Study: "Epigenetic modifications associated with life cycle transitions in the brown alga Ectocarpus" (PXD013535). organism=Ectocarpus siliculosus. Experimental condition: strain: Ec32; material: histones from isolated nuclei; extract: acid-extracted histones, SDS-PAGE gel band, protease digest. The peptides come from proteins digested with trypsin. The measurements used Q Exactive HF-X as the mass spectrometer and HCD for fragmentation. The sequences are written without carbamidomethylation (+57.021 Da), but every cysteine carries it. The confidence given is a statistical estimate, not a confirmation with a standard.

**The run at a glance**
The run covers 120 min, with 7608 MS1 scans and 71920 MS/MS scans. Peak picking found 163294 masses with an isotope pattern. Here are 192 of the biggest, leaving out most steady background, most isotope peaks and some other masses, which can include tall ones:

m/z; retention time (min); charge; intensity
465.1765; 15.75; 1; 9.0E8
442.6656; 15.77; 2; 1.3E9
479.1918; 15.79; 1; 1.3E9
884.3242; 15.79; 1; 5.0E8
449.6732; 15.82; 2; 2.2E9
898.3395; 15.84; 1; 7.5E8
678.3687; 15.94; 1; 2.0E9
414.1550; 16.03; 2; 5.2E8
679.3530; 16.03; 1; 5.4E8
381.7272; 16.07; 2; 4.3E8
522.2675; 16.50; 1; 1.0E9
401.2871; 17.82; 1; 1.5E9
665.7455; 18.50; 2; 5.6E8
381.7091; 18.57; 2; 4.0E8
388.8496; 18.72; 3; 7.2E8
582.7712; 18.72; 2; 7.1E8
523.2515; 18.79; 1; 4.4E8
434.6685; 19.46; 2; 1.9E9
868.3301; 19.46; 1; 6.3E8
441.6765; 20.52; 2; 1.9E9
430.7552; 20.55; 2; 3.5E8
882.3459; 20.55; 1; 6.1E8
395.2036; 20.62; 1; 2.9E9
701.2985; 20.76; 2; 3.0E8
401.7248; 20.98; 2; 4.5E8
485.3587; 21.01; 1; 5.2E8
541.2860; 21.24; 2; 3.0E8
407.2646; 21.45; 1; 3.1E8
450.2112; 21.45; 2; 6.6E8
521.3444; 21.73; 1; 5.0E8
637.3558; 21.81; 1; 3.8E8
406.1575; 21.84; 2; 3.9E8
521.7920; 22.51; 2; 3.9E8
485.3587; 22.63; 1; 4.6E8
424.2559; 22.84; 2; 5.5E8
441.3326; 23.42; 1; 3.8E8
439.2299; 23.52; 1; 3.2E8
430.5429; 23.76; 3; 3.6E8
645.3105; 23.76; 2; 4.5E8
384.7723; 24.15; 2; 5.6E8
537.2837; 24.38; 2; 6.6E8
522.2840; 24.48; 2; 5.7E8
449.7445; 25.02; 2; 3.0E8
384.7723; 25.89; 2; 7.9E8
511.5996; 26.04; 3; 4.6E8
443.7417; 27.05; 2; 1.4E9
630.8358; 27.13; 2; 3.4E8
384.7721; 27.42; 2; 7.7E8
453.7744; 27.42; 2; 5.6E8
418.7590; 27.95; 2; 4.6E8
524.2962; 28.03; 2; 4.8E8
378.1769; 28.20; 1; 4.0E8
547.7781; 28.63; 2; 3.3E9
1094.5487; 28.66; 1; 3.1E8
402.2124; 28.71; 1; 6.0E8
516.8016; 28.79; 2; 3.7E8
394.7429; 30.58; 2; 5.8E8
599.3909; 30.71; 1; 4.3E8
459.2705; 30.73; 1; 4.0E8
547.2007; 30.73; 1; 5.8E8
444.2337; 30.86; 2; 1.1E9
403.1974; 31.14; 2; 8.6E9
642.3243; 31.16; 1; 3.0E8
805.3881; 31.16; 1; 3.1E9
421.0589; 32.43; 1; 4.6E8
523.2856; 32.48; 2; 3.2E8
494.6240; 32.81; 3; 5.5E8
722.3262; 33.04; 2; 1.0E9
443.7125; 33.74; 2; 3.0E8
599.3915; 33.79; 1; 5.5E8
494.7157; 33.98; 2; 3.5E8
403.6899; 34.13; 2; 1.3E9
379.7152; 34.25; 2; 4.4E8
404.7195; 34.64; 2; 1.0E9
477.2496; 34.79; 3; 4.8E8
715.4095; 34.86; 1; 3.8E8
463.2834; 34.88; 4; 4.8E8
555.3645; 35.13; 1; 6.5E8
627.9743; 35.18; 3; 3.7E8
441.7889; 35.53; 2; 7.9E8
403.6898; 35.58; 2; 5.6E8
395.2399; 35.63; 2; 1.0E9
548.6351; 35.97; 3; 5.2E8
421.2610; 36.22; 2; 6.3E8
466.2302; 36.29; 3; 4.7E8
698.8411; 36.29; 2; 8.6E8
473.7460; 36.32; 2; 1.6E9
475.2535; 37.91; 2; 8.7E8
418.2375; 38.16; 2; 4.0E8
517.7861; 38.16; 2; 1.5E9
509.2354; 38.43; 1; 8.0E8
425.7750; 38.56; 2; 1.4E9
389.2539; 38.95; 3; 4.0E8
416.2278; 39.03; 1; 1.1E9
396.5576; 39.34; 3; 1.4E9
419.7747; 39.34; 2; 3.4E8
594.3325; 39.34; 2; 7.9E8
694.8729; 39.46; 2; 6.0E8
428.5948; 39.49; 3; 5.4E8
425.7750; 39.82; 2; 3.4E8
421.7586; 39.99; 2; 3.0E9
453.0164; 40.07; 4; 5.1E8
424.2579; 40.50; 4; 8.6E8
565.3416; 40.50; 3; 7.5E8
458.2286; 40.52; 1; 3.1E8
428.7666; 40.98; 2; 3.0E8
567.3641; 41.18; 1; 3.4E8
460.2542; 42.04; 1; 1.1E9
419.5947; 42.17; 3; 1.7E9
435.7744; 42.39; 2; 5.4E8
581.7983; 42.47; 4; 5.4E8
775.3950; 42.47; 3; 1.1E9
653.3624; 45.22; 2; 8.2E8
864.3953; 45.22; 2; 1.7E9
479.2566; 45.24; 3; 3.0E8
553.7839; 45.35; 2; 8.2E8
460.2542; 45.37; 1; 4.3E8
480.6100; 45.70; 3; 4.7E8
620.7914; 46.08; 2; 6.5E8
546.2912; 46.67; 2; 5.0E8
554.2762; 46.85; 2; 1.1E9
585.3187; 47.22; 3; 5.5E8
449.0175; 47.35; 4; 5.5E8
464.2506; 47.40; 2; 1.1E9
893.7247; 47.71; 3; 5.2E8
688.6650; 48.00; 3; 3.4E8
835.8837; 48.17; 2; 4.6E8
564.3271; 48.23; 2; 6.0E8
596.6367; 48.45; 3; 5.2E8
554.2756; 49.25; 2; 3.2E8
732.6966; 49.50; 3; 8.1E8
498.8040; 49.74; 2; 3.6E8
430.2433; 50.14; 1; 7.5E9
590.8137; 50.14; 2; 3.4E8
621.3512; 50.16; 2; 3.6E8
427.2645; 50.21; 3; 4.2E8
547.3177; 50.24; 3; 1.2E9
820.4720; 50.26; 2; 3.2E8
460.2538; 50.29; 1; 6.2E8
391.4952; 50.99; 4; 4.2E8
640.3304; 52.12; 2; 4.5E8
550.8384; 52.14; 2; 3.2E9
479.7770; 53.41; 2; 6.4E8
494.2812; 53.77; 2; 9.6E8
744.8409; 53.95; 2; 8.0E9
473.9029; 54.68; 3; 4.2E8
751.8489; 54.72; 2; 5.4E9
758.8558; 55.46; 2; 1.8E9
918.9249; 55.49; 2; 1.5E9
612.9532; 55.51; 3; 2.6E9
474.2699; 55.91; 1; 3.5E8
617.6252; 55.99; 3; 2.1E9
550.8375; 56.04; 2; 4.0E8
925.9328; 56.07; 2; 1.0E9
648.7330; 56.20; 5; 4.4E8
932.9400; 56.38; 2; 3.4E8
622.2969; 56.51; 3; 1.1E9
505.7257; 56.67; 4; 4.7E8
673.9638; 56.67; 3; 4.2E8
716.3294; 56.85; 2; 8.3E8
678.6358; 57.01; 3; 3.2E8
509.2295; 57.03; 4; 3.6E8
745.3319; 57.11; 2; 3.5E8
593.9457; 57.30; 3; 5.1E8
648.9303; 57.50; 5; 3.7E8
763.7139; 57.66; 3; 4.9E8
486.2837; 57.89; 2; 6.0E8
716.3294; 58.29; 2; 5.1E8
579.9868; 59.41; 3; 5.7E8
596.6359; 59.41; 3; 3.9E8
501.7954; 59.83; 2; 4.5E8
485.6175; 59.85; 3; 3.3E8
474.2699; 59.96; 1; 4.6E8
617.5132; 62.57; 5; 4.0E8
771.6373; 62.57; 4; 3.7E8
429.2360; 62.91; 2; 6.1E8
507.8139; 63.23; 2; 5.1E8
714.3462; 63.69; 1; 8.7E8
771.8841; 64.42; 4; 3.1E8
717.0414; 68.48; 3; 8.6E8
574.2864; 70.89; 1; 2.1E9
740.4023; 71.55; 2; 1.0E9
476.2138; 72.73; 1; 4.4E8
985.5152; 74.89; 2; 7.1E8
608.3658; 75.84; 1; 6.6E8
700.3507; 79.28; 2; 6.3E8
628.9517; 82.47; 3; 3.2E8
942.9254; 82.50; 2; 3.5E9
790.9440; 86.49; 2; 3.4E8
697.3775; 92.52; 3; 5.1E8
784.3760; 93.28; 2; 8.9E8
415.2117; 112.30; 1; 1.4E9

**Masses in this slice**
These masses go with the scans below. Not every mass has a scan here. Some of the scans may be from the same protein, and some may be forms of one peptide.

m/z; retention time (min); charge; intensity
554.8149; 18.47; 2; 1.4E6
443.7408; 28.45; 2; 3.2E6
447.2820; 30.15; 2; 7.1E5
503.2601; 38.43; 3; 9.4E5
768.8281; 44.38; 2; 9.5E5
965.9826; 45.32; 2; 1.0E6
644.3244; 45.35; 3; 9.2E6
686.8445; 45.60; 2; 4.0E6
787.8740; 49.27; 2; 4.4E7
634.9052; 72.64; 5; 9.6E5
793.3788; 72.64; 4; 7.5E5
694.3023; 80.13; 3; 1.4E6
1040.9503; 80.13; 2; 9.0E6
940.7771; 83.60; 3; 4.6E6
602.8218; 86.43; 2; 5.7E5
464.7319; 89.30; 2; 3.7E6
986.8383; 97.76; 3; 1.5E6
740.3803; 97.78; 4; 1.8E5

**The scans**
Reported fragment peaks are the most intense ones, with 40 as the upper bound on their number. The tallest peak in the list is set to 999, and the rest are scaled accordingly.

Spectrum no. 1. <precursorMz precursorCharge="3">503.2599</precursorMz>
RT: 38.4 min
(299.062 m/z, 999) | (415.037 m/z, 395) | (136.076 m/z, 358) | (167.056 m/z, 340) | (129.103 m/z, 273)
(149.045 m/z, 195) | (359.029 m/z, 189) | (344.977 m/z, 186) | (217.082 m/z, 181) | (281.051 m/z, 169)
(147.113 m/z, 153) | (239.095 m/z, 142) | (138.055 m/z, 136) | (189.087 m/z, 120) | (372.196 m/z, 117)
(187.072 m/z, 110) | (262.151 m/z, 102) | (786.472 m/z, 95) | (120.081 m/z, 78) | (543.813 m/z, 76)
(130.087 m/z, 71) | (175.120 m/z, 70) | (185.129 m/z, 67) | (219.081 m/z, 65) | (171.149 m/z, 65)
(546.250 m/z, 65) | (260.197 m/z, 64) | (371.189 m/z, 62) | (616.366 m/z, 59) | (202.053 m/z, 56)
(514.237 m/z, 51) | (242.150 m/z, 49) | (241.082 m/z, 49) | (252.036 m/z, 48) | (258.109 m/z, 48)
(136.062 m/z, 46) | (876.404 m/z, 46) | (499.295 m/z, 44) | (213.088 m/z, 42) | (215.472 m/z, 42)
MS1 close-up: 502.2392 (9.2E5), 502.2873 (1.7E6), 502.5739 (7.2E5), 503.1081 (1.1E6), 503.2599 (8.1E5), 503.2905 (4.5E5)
Ion assignments: 147.113 y1, 260.197 y2, 543.813 y9^2+, 129.103 y1-H2O, 130.087 y1-NH3, 499.295 y4-H2O, 241.082 b2-H2O, 136.076 Imm-Y
Suggested sequence: EEYAEKQLQEIK - 80%

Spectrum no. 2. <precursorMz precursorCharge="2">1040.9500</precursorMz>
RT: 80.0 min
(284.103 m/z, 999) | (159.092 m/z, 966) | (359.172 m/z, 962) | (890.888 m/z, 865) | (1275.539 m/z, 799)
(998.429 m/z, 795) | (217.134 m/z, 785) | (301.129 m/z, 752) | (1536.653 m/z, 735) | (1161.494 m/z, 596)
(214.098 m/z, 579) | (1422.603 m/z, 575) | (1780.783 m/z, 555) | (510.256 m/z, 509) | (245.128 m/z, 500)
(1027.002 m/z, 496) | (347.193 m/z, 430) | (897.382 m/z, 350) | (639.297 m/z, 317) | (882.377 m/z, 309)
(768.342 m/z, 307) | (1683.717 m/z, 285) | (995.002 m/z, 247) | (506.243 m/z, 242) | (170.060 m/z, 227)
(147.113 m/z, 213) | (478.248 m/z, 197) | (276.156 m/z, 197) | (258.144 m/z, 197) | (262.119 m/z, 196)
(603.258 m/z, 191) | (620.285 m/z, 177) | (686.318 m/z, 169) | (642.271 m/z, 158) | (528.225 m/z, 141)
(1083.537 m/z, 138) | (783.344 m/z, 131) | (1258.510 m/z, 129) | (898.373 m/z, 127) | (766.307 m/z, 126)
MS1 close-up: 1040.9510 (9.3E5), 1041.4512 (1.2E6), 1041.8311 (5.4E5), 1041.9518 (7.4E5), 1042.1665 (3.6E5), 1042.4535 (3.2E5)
Ion assignments: 147.113 y1, 276.156 y2, 347.193 y3, 510.256 y4, 639.297 y5, 768.342 y6, 897.382 y7, 998.429 y8, 1161.494 y9, 1275.539 y10, 1422.603 y11, 1536.653 y12, 1683.717 y13, 1780.783 y14, 890.888 y14^2+, 301.129 b2, 258.144 y2-H2O, 1258.510 y10-NH3, 882.377 y14-NH3^2+, 284.103 b2-NH3, 528.225 b4-NH3, 642.271 b5-NH3, 217.134 int PF-CO, 245.128 int PF, 262.119 int FN, 359.172 int NPF, 506.243 int PFNF, 620.285 int PFNFN, 783.344 int PFNFNY, 159.092 Imm-W
Suggested sequence: WNPFNFNYTEEEYAEK - 99%

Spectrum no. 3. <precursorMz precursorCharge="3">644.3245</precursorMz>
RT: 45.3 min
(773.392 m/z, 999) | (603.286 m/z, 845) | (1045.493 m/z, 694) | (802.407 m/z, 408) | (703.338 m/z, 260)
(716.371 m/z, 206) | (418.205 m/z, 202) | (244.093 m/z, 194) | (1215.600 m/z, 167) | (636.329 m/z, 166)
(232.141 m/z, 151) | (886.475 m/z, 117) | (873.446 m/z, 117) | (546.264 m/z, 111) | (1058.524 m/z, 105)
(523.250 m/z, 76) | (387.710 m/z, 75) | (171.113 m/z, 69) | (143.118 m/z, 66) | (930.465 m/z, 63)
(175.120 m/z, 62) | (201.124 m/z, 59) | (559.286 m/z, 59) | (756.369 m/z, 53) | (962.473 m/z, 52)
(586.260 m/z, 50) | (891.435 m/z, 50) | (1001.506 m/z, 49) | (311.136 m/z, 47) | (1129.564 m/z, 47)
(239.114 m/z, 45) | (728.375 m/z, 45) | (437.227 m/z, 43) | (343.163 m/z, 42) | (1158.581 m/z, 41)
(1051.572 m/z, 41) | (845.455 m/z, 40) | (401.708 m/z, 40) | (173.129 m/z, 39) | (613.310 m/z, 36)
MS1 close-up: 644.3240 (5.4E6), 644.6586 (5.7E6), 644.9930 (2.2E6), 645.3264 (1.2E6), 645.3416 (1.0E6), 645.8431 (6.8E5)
Ion assignments: 175.120 y1, 232.141 y2, 418.205 y4, 546.264 y5, 603.286 y6, 716.371 y7, 773.392 y8, 886.475 y9, 1001.506 y10, 1058.524 y11, 1129.564 y12, 201.124 b2, 559.286 b5, 703.338 b7, 802.407 b8, 401.708 b8^2+, 873.446 b9, 437.227 b9^2+, 930.465 b10, 1045.493 b11, 523.250 b11^2+, 1158.581 b12, 1215.600 b13, 586.260 y6-NH3, 756.369 y8-NH3, 173.129 a2, 845.455 a9, 143.118 int VA-CO, 171.113 int VA, 244.093 int AGD, 343.163 int VAGD
Suggested sequence: SIRSDSGVAGDIGLGQGEGR - 99%

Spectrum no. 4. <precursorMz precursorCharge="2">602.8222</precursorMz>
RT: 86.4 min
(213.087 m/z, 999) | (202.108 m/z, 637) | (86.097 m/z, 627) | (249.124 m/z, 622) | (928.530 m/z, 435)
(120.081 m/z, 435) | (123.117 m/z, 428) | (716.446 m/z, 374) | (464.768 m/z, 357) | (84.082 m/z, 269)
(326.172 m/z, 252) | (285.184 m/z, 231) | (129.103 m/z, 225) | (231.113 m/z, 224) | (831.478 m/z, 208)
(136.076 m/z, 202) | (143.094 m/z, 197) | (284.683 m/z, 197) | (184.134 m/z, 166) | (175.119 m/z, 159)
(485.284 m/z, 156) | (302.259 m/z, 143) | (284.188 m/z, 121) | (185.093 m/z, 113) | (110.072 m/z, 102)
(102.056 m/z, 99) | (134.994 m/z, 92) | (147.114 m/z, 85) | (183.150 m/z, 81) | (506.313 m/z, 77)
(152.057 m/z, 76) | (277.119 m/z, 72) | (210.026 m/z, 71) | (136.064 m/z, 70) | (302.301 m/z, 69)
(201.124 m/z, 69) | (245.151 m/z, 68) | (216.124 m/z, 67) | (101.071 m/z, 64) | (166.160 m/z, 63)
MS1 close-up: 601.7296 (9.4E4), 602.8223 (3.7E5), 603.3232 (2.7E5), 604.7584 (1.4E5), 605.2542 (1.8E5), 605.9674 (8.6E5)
Ion assignments: 175.119 y1, 506.313 y4, 716.446 y6, 831.478 y7, 928.530 y8, 464.768 y8^2+, 277.119 b2, 102.056 a1, 249.124 a2, 326.172 int PDL, 86.097 Imm-L/I, 120.081 Imm-F
Suggested sequence: EFPDLPIFAR - 99%

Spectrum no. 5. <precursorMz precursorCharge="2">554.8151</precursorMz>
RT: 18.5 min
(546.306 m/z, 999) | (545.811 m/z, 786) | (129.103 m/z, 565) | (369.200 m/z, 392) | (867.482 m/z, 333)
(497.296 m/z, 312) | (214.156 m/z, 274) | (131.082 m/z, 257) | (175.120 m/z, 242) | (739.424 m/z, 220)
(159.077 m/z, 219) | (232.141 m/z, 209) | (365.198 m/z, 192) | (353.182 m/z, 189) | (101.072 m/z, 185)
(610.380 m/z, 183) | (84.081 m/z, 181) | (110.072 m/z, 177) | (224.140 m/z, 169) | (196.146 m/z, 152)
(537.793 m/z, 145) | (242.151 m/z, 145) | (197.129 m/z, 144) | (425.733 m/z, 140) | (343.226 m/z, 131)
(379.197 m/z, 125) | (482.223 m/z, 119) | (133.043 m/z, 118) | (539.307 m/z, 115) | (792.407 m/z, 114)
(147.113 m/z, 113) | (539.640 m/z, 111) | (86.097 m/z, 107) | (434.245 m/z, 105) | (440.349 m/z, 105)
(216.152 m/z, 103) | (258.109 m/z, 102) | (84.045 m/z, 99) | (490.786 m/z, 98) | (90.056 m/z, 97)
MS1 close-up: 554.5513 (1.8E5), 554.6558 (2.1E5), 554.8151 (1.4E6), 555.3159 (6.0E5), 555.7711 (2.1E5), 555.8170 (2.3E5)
Ion assignments: 175.120 y1, 232.141 y2, 369.200 y3, 497.296 y4, 610.380 y5, 739.424 y6, 867.482 y7, 434.245 y7^2+, 490.786 y8^2+, 242.151 b2, 425.733 y7-NH3^2+, 224.140 b2-H2O, 353.182 b3-NH3, 482.223 b4-NH3, 101.072 a1, 214.156 a2, 545.811 precursor-H2O^2+, 546.306 precursor-NH3^2+, 258.109 int QE, 84.045 Imm-E-H2O, 84.081 Imm-K-NH3, 86.097 Imm-L/I, 110.072 Imm-H
Suggested sequence: QLQEIKHGR - 99%

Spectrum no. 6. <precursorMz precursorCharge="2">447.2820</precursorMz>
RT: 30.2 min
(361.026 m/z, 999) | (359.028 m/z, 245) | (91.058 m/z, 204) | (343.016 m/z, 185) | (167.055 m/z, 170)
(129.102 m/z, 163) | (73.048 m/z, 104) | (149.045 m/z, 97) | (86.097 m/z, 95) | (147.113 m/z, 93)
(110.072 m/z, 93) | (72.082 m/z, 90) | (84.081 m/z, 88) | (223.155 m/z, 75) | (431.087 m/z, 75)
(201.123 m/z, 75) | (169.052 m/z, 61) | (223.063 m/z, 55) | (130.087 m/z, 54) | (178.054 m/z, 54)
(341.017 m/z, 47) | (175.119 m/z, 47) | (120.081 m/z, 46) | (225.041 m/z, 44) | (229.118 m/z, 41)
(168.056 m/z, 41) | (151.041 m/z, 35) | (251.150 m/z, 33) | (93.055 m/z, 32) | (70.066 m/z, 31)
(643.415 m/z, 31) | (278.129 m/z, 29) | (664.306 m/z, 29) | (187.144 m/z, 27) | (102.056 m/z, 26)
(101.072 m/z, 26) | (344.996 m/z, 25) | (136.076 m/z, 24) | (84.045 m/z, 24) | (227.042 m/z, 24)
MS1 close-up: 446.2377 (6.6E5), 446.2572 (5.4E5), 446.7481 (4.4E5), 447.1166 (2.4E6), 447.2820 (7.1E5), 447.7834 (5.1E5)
Ion assignments: 147.113 y1, 643.415 y6, 251.150 b2, 129.102 y1-H2O, 130.087 y1-NH3, 201.123 y2-NH3, 223.155 a2, 84.045 Imm-Q-NH3, 84.081 Imm-K-NH3, 86.097 Imm-L/I, 101.072 Imm-Q, 110.072 Imm-H
Suggested sequence: HILALQAK - 90%

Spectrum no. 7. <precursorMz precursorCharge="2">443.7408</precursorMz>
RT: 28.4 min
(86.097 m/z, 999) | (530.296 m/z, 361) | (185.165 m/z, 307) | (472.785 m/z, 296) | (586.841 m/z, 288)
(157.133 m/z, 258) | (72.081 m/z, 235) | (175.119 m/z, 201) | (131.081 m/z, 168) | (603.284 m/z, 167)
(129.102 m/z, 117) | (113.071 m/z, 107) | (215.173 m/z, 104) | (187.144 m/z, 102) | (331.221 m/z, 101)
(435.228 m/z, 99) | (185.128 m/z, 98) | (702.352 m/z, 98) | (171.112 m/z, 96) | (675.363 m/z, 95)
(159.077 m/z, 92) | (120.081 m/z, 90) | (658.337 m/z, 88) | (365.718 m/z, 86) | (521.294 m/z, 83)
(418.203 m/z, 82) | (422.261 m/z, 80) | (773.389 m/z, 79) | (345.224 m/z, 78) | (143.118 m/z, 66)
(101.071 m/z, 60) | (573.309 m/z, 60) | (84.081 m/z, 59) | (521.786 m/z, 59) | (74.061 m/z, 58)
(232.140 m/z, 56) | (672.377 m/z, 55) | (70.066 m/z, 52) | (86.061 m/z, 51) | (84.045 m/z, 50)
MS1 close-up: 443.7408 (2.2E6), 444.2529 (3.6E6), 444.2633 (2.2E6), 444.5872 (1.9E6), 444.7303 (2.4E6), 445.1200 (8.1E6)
Relative to scan 3, the neutral mass is about 1044.48 Da lighter. Recurring here: scan 3's y1, y2, y4, y6 and y8. Moved by the same mass: that scan's b13 to 171.112 (b2 here).
Ion assignments: 175.119 y1, 232.140 y2, 418.203 y4, 603.284 y6, 773.389 y8, 171.112 b2, 143.118 a2, 435.228 precursor-NH3^2+, 84.045 Imm-E-H2O, 86.097 Imm-L/I, 101.071 Imm-Q
Suggested sequence: IGLGQGEGR - 95%

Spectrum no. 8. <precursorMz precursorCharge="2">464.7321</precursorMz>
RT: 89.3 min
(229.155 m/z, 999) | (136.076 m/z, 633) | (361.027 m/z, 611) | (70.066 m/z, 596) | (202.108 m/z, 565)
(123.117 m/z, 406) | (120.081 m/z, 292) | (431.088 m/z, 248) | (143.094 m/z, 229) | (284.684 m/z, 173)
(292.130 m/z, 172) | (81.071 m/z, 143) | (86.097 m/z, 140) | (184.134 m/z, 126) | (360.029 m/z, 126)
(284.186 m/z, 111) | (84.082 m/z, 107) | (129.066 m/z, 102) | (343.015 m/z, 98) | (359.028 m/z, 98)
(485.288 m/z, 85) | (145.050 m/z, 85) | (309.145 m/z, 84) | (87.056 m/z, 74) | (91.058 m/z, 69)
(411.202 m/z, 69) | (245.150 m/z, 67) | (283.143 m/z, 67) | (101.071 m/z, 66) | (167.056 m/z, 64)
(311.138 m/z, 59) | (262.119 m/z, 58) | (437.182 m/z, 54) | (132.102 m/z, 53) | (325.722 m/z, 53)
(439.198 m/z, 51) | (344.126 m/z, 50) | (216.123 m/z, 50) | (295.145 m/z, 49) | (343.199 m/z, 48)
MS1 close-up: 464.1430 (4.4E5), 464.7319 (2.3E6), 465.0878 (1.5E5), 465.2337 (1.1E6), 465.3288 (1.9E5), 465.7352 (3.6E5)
Ion assignments: 132.102 y1, 229.155 y2, 343.199 y3, 129.066 b2, 292.130 b3, 439.198 b4, 101.071 a2, 411.202 a4, 262.119 int FN, 283.143 int YF-CO, 295.145 int FF, 311.138 int YF, 70.066 Imm-P, 86.097 Imm-L/I, 87.056 Imm-N, 120.081 Imm-F, 136.076 Imm-Y
Suggested sequence: AGYFFNPL - 99%

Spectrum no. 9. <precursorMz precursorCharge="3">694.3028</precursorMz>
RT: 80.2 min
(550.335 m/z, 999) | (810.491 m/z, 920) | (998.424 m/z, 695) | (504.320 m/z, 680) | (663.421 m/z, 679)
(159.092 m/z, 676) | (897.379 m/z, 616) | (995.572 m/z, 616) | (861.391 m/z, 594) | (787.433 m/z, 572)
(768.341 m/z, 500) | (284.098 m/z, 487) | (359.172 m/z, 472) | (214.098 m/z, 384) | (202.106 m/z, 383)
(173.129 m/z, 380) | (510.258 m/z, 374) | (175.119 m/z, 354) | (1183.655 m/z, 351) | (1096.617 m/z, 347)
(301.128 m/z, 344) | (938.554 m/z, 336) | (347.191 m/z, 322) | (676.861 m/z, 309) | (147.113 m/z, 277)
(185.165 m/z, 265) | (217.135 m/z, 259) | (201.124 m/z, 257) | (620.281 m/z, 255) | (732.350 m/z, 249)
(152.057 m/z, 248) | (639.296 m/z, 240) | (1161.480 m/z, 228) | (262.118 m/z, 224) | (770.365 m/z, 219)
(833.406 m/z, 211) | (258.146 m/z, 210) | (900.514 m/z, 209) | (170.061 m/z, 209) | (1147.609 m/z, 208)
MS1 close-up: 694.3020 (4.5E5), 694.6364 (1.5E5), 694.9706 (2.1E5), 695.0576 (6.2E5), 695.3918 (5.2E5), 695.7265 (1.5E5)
Same neutral mass as scan 2, at another charge and at about the same time. Shared peaks include that scan's y1, y3, y4, y5, y6, y7, y8 and y9.
Ion assignments: 147.113 y1, 347.191 y3, 510.258 y4, 639.296 y5, 768.341 y6, 897.379 y7, 998.424 y8, 1161.480 y9, 301.128 b2, 258.146 y2-H2O, 284.098 b2-NH3, 359.172 int NPF, 620.281 int PFNFN, 159.092 Imm-W
Suggested sequence: WNPFNFNYTEEEYAEK - 99%
Apparently also in the isolation window: KYLVPADLSTGQFIYVIR [z=3] - 175.119 y1, 504.320 b4, 550.335 y4, 663.421 y5, 787.433 b7, 900.514 b8, 1096.617 y9

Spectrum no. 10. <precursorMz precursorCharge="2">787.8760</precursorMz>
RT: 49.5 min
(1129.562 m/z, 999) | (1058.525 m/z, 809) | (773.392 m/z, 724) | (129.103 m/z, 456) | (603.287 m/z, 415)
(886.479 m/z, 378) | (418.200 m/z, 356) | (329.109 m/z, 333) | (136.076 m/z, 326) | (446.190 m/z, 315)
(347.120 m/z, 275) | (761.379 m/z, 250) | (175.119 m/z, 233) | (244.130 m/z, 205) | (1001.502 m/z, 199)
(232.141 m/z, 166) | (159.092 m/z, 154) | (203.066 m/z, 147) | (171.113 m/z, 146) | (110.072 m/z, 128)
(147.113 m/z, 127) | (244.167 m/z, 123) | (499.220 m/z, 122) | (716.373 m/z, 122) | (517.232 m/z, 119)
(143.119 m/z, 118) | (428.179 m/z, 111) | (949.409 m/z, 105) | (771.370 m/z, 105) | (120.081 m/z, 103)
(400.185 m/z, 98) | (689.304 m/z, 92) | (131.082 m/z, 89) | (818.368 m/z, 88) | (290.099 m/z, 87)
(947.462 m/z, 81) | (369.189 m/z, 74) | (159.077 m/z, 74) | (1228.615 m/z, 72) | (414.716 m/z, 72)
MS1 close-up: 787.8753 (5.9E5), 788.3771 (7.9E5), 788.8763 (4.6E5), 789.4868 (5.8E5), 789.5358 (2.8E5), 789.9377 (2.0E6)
Compared with scan 3, the neutral mass is about 356.21 Da lighter. Recurring here: scan 3's y2, y6, y7, y8, y9, y10, y11 and y12. Moved by the same mass: that scan's b5 to 203.066 (b2 here), b7 to 347.120 (b4 here), b8 to 446.190 (b5 here), b9 to 517.232 (b6 here).
Ion assignments: 175.119 y1, 232.141 y2, 603.287 y6, 716.373 y7, 773.392 y8, 886.479 y9, 1001.502 y10, 1058.525 y11, 1129.562 y12, 203.066 b2, 290.099 b3, 347.120 b4, 446.190 b5, 517.232 b6, 329.109 b4-H2O, 428.179 b5-H2O, 499.220 b6-H2O, 143.119 int VA-CO, 171.113 int VA, 244.130 int SGV
Suggested sequence: SDSGVAGDIGLGQGEGR - 99%

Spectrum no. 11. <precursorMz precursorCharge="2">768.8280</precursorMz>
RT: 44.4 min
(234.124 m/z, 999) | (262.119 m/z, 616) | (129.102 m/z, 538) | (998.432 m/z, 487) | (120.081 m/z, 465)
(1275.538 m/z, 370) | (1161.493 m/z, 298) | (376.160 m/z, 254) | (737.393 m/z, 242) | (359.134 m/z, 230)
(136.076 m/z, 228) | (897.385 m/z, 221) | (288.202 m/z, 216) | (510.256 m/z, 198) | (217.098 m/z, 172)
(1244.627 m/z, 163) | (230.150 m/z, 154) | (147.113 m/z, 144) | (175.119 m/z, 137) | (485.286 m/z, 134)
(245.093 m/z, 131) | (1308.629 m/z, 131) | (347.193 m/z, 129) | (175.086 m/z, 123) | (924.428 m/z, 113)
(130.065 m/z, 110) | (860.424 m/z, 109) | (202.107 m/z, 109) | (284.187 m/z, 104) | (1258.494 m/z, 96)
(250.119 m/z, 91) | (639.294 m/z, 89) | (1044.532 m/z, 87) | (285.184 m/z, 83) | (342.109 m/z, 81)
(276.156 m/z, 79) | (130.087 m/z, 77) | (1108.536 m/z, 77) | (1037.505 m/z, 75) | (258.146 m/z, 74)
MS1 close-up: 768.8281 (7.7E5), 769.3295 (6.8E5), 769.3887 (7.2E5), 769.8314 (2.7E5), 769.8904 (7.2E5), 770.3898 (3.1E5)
Relative to scan 2, this peptide measures about 544.24 Da lighter. Recurring here: scan 2's y2, y3, y4, y5, y7, y8, y9 and y10.
Ion assignments: 147.113 y1, 276.156 y2, 347.193 y3, 510.256 y4, 639.294 y5, 897.385 y7, 998.432 y8, 1161.493 y9, 1275.538 y10, 262.119 b2, 376.160 b3, 129.102 y1-H2O, 130.087 y1-NH3, 258.146 y2-H2O, 245.093 b2-NH3, 359.134 b3-NH3, 234.124 a2, 120.081 Imm-F, 136.076 Imm-Y
Suggested sequence: NFNYTEEEYAEK - 99%

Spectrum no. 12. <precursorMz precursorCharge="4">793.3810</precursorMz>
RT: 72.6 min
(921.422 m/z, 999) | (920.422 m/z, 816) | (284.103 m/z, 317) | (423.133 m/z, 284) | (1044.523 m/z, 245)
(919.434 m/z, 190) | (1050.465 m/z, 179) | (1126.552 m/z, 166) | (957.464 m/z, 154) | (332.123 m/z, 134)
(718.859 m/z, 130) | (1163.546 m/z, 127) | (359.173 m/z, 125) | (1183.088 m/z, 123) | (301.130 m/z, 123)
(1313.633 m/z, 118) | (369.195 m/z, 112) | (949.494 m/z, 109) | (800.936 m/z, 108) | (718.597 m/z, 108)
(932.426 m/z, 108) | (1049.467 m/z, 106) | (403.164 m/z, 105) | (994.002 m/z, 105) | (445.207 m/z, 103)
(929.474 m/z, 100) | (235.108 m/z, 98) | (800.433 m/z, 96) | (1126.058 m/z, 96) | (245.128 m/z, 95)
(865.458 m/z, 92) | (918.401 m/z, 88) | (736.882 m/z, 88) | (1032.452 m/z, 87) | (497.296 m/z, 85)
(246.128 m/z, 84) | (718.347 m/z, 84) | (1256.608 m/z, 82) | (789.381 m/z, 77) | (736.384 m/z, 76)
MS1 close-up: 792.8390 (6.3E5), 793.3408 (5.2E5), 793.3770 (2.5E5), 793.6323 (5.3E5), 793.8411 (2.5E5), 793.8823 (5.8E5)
Ion assignments: 369.195 y3, 497.296 y4, 800.433 y13^2+, 929.474 y15^2+, 994.002 y16^2+, 1044.523 y17^2+, 1126.058 y18^2+, 1183.088 y19^2+, 1256.608 y20^2+, 1313.633 y21^2+, 957.464 y23^3+, 718.347 y23^4+, 301.130 b2, 284.103 b2-NH3, 359.173 int NPF, 718.597 y23^4+ 13C, 800.936 y13^2+ 13C, 1126.552 y18^2+ 13C
Suggested sequence: WNPFNFNYTEEEYAEKQLQEIKHGR - 90%

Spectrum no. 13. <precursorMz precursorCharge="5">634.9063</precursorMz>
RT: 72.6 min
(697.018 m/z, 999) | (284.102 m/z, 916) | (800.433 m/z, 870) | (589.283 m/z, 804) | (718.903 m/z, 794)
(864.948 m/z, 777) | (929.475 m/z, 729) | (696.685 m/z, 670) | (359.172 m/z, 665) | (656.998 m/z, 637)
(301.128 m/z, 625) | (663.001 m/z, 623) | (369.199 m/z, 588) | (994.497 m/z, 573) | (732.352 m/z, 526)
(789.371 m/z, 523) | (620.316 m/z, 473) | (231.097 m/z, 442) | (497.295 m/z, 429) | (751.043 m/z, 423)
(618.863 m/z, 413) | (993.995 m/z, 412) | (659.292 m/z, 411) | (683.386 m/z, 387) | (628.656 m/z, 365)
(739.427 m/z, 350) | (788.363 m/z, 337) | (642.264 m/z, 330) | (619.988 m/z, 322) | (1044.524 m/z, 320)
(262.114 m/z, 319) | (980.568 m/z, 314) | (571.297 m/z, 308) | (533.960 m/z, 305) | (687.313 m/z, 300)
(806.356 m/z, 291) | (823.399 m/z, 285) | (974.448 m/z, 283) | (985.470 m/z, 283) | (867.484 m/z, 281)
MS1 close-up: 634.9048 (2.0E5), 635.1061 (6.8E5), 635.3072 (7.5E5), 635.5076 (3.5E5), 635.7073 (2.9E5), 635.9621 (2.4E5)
Same neutral mass as scan 12, at another charge and at about the same time. Shared peaks include scan 12's b2, y3, y4, y13^2+, y15^2+, y16^2+ and y17^2+.
Ion assignments: 369.199 y3, 497.295 y4, 739.427 y6, 867.484 y7, 980.568 y8, 618.863 y10^2+, 683.386 y11^2+, 718.903 y12^2+, 800.433 y13^2+, 533.960 y13^3+, 864.948 y14^2+, 929.475 y15^2+, 619.988 y15^3+, 993.995 y16^2+, 663.001 y16^3+, 1044.524 y17^2+, 696.685 y17^3+, 751.043 y18^3+, 301.128 b2, 659.292 b5, 806.356 b6, 284.102 b2-NH3, 642.264 b5-NH3, 788.363 b6-H2O, 231.097 int TE, 359.172 int NPF, 697.018 y17^3+ 13C, 994.497 y16^2+ 13C
Suggested sequence: WNPFNFNYTEEEYAEKQLQEIKHGR - 99%

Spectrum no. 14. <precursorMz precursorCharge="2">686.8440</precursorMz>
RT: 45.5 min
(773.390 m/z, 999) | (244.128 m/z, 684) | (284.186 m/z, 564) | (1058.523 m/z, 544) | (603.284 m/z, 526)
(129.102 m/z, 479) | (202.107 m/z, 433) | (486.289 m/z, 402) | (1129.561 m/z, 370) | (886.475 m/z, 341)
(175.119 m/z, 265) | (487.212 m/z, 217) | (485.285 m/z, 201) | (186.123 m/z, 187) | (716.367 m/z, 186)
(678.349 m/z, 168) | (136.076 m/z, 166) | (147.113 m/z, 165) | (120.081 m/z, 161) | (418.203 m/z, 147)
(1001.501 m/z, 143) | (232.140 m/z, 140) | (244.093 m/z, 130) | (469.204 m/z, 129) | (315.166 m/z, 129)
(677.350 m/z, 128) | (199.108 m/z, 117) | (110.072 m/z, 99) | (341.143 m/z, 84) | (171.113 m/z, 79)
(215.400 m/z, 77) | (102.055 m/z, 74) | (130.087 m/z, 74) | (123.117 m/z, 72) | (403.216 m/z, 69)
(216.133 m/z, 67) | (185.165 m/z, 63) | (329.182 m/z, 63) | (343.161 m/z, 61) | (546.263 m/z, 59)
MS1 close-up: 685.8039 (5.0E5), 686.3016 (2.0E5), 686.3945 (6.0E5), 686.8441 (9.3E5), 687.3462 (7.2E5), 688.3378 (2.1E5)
Against scan 10, the neutral mass is about 202.06 Da lighter. Shared peaks include that scan's y2, y6, y7, y8, y9, y10, y11 and y12. Moved by the same mass: scan 10's b5 to 244.128 (b3 here), b6 to 315.166 (b4 here).
Ion assignments: 175.119 y1, 232.140 y2, 418.203 y4, 546.263 y5, 603.284 y6, 716.367 y7, 773.390 y8, 886.475 y9, 1001.501 y10, 1058.523 y11, 1129.561 y12, 244.128 b3, 315.166 b4, 487.212 b6, 469.204 b6-H2O, 216.133 a3, 171.113 int VA, 244.093 int AGD, 343.161 int VAGD, 102.055 Imm-E
Suggested sequence: SGVAGDIGLGQGEGR - 99%

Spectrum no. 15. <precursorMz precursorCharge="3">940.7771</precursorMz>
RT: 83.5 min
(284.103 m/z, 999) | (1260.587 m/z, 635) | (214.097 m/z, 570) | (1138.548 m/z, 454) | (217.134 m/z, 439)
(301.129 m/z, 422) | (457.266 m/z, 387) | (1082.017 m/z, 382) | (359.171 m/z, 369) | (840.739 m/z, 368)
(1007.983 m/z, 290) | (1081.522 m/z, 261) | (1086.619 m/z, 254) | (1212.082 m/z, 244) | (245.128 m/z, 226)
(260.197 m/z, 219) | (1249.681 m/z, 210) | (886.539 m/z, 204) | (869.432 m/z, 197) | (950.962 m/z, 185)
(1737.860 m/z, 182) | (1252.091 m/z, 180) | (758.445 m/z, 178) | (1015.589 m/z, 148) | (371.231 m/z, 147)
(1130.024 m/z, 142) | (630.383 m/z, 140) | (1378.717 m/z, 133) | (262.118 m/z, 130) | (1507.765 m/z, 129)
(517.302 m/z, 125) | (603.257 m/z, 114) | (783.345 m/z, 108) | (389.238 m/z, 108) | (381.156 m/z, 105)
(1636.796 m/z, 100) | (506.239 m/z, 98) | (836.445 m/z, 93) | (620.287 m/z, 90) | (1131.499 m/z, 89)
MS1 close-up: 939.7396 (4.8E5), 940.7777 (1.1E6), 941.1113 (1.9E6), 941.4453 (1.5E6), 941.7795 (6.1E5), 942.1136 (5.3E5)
Against scan 12, the neutral mass is about 350.19 Da lighter. The peaks in common include scan 12's b2. Shifted by that mass, divided by the ion's charge: that scan's y17^2+ to 869.432 (y14^2+ here), y18^2+ to 950.962 (y15^2+ here), y19^2+ to 1007.983 (y16^2+ here), y20^2+ to 1081.522 (y17^2+ here), y21^2+ to 1138.548 (y18^2+ here).
Ion assignments: 260.197 y2, 389.238 y3, 517.302 y4, 630.383 y5, 758.445 y6, 886.539 y7, 1015.589 y8, 1086.619 y9, 1249.681 y10, 1378.717 y11, 1507.765 y12, 1636.796 y13, 1737.860 y14, 869.432 y14^2+, 950.962 y15^2+, 1007.983 y16^2+, 1081.522 y17^2+, 1138.548 y18^2+, 1212.082 y19^2+, 1260.587 y20^2+, 840.739 y20^3+, 301.129 b2, 371.231 y3-H2O, 1130.024 y18-NH3^2+, 1252.091 y20-NH3^2+, 284.103 b2-NH3, 381.156 b3-NH3, 217.134 int PF-CO, 245.128 int PF, 262.118 int FN, 359.171 int NPF, 506.239 int PFNF, 620.287 int PFNFN, 783.345 int PFNFNY, 1082.017 y17^2+ 13C
Suggested sequence: WNPFNFNYTEEEYAEKQLQEIK - 99%

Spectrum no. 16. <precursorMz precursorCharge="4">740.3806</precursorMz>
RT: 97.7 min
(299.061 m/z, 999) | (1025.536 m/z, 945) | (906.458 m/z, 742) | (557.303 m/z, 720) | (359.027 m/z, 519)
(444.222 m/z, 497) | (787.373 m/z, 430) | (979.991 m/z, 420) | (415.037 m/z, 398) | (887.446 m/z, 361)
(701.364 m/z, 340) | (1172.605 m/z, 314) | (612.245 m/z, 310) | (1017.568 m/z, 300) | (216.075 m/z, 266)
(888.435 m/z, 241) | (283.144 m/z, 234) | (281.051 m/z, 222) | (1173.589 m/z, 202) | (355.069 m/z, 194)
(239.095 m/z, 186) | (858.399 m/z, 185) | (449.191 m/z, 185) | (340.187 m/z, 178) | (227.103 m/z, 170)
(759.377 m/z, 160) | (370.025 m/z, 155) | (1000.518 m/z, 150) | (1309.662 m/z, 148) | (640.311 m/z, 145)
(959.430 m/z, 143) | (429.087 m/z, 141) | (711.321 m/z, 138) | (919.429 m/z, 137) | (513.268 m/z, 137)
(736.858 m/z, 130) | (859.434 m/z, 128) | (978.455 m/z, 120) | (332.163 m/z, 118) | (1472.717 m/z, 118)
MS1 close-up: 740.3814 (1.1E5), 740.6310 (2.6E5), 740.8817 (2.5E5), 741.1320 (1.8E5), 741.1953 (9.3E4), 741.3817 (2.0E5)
Ion assignments: 444.222 y4, 557.303 y5, 1025.536 y10, 513.268 y10^2+, 1172.605 y11, 1309.662 y12, 1472.717 y13, 736.858 y13^2+, 906.458 y16^2+, 979.991 y17^2+, 701.364 b8, 887.446 b9, 1000.518 b10, 227.103 int PE, 332.163 int AM(+15.99)L, 340.187 int PEI, 640.311 int PEIYH, 787.373 int PEIYHF
Suggested sequence: VAM(+15.99)LAAAGWIFPEIYHFPGNTVLGPDR - 90%

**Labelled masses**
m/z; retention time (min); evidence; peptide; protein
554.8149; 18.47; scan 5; QLQEIKHGR; LHCP31
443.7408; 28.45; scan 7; IGLGQGEGR; LHCP31
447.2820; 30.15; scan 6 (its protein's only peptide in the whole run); HILALQAK; UTP-monosaccharide-1-phosphate uridylyltransferase (D8LCQ2) (rests on one peptide)
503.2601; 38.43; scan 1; EEYAEKQLQEIK (uncertain); LHCP31, if the peptide is right
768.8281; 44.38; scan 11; NFNYTEEEYAEK; LHCP31
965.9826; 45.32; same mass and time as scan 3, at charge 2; SIRSDSGVAGDIGLGQGEGR; LHCP31
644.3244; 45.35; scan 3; SIRSDSGVAGDIGLGQGEGR; LHCP31
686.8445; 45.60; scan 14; SGVAGDIGLGQGEGR; LHCP31
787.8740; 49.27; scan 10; SDSGVAGDIGLGQGEGR; LHCP31
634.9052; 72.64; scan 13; WNPFNFNYTEEEYAEKQLQEIKHGR; LHCP31
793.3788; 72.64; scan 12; WNPFNFNYTEEEYAEKQLQEIKHGR; LHCP31
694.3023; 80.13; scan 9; WNPFNFNYTEEEYAEK; LHCP31
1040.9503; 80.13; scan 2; WNPFNFNYTEEEYAEK; LHCP31
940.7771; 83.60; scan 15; WNPFNFNYTEEEYAEKQLQEIK; LHCP31
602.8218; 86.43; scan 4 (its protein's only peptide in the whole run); EFPDLPIFAR; Similarity to sodium/hydrogen exchanger and potassium exchanger (D8LS49) (rests on one peptide)
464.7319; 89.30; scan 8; AGYFFNPL; LHCP31
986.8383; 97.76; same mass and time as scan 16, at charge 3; VAM(+15.99)LAAAGWIFPEIYHFPGNTVLGPDR; LHCP31
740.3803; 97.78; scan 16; VAM(+15.99)LAAAGWIFPEIYHFPGNTVLGPDR; LHCP31

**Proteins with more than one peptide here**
- Scans 2, 3, 5, 7, 8, 9, 10, 11, 12, 13, 14, 15 and 16: 11 peptides of Light harvesting complex protein (LHCP31, D7FUR2). These scans cover residues 106-132, 168-212 and 249-256 of its 256 residues. Scan 1 may belong here too.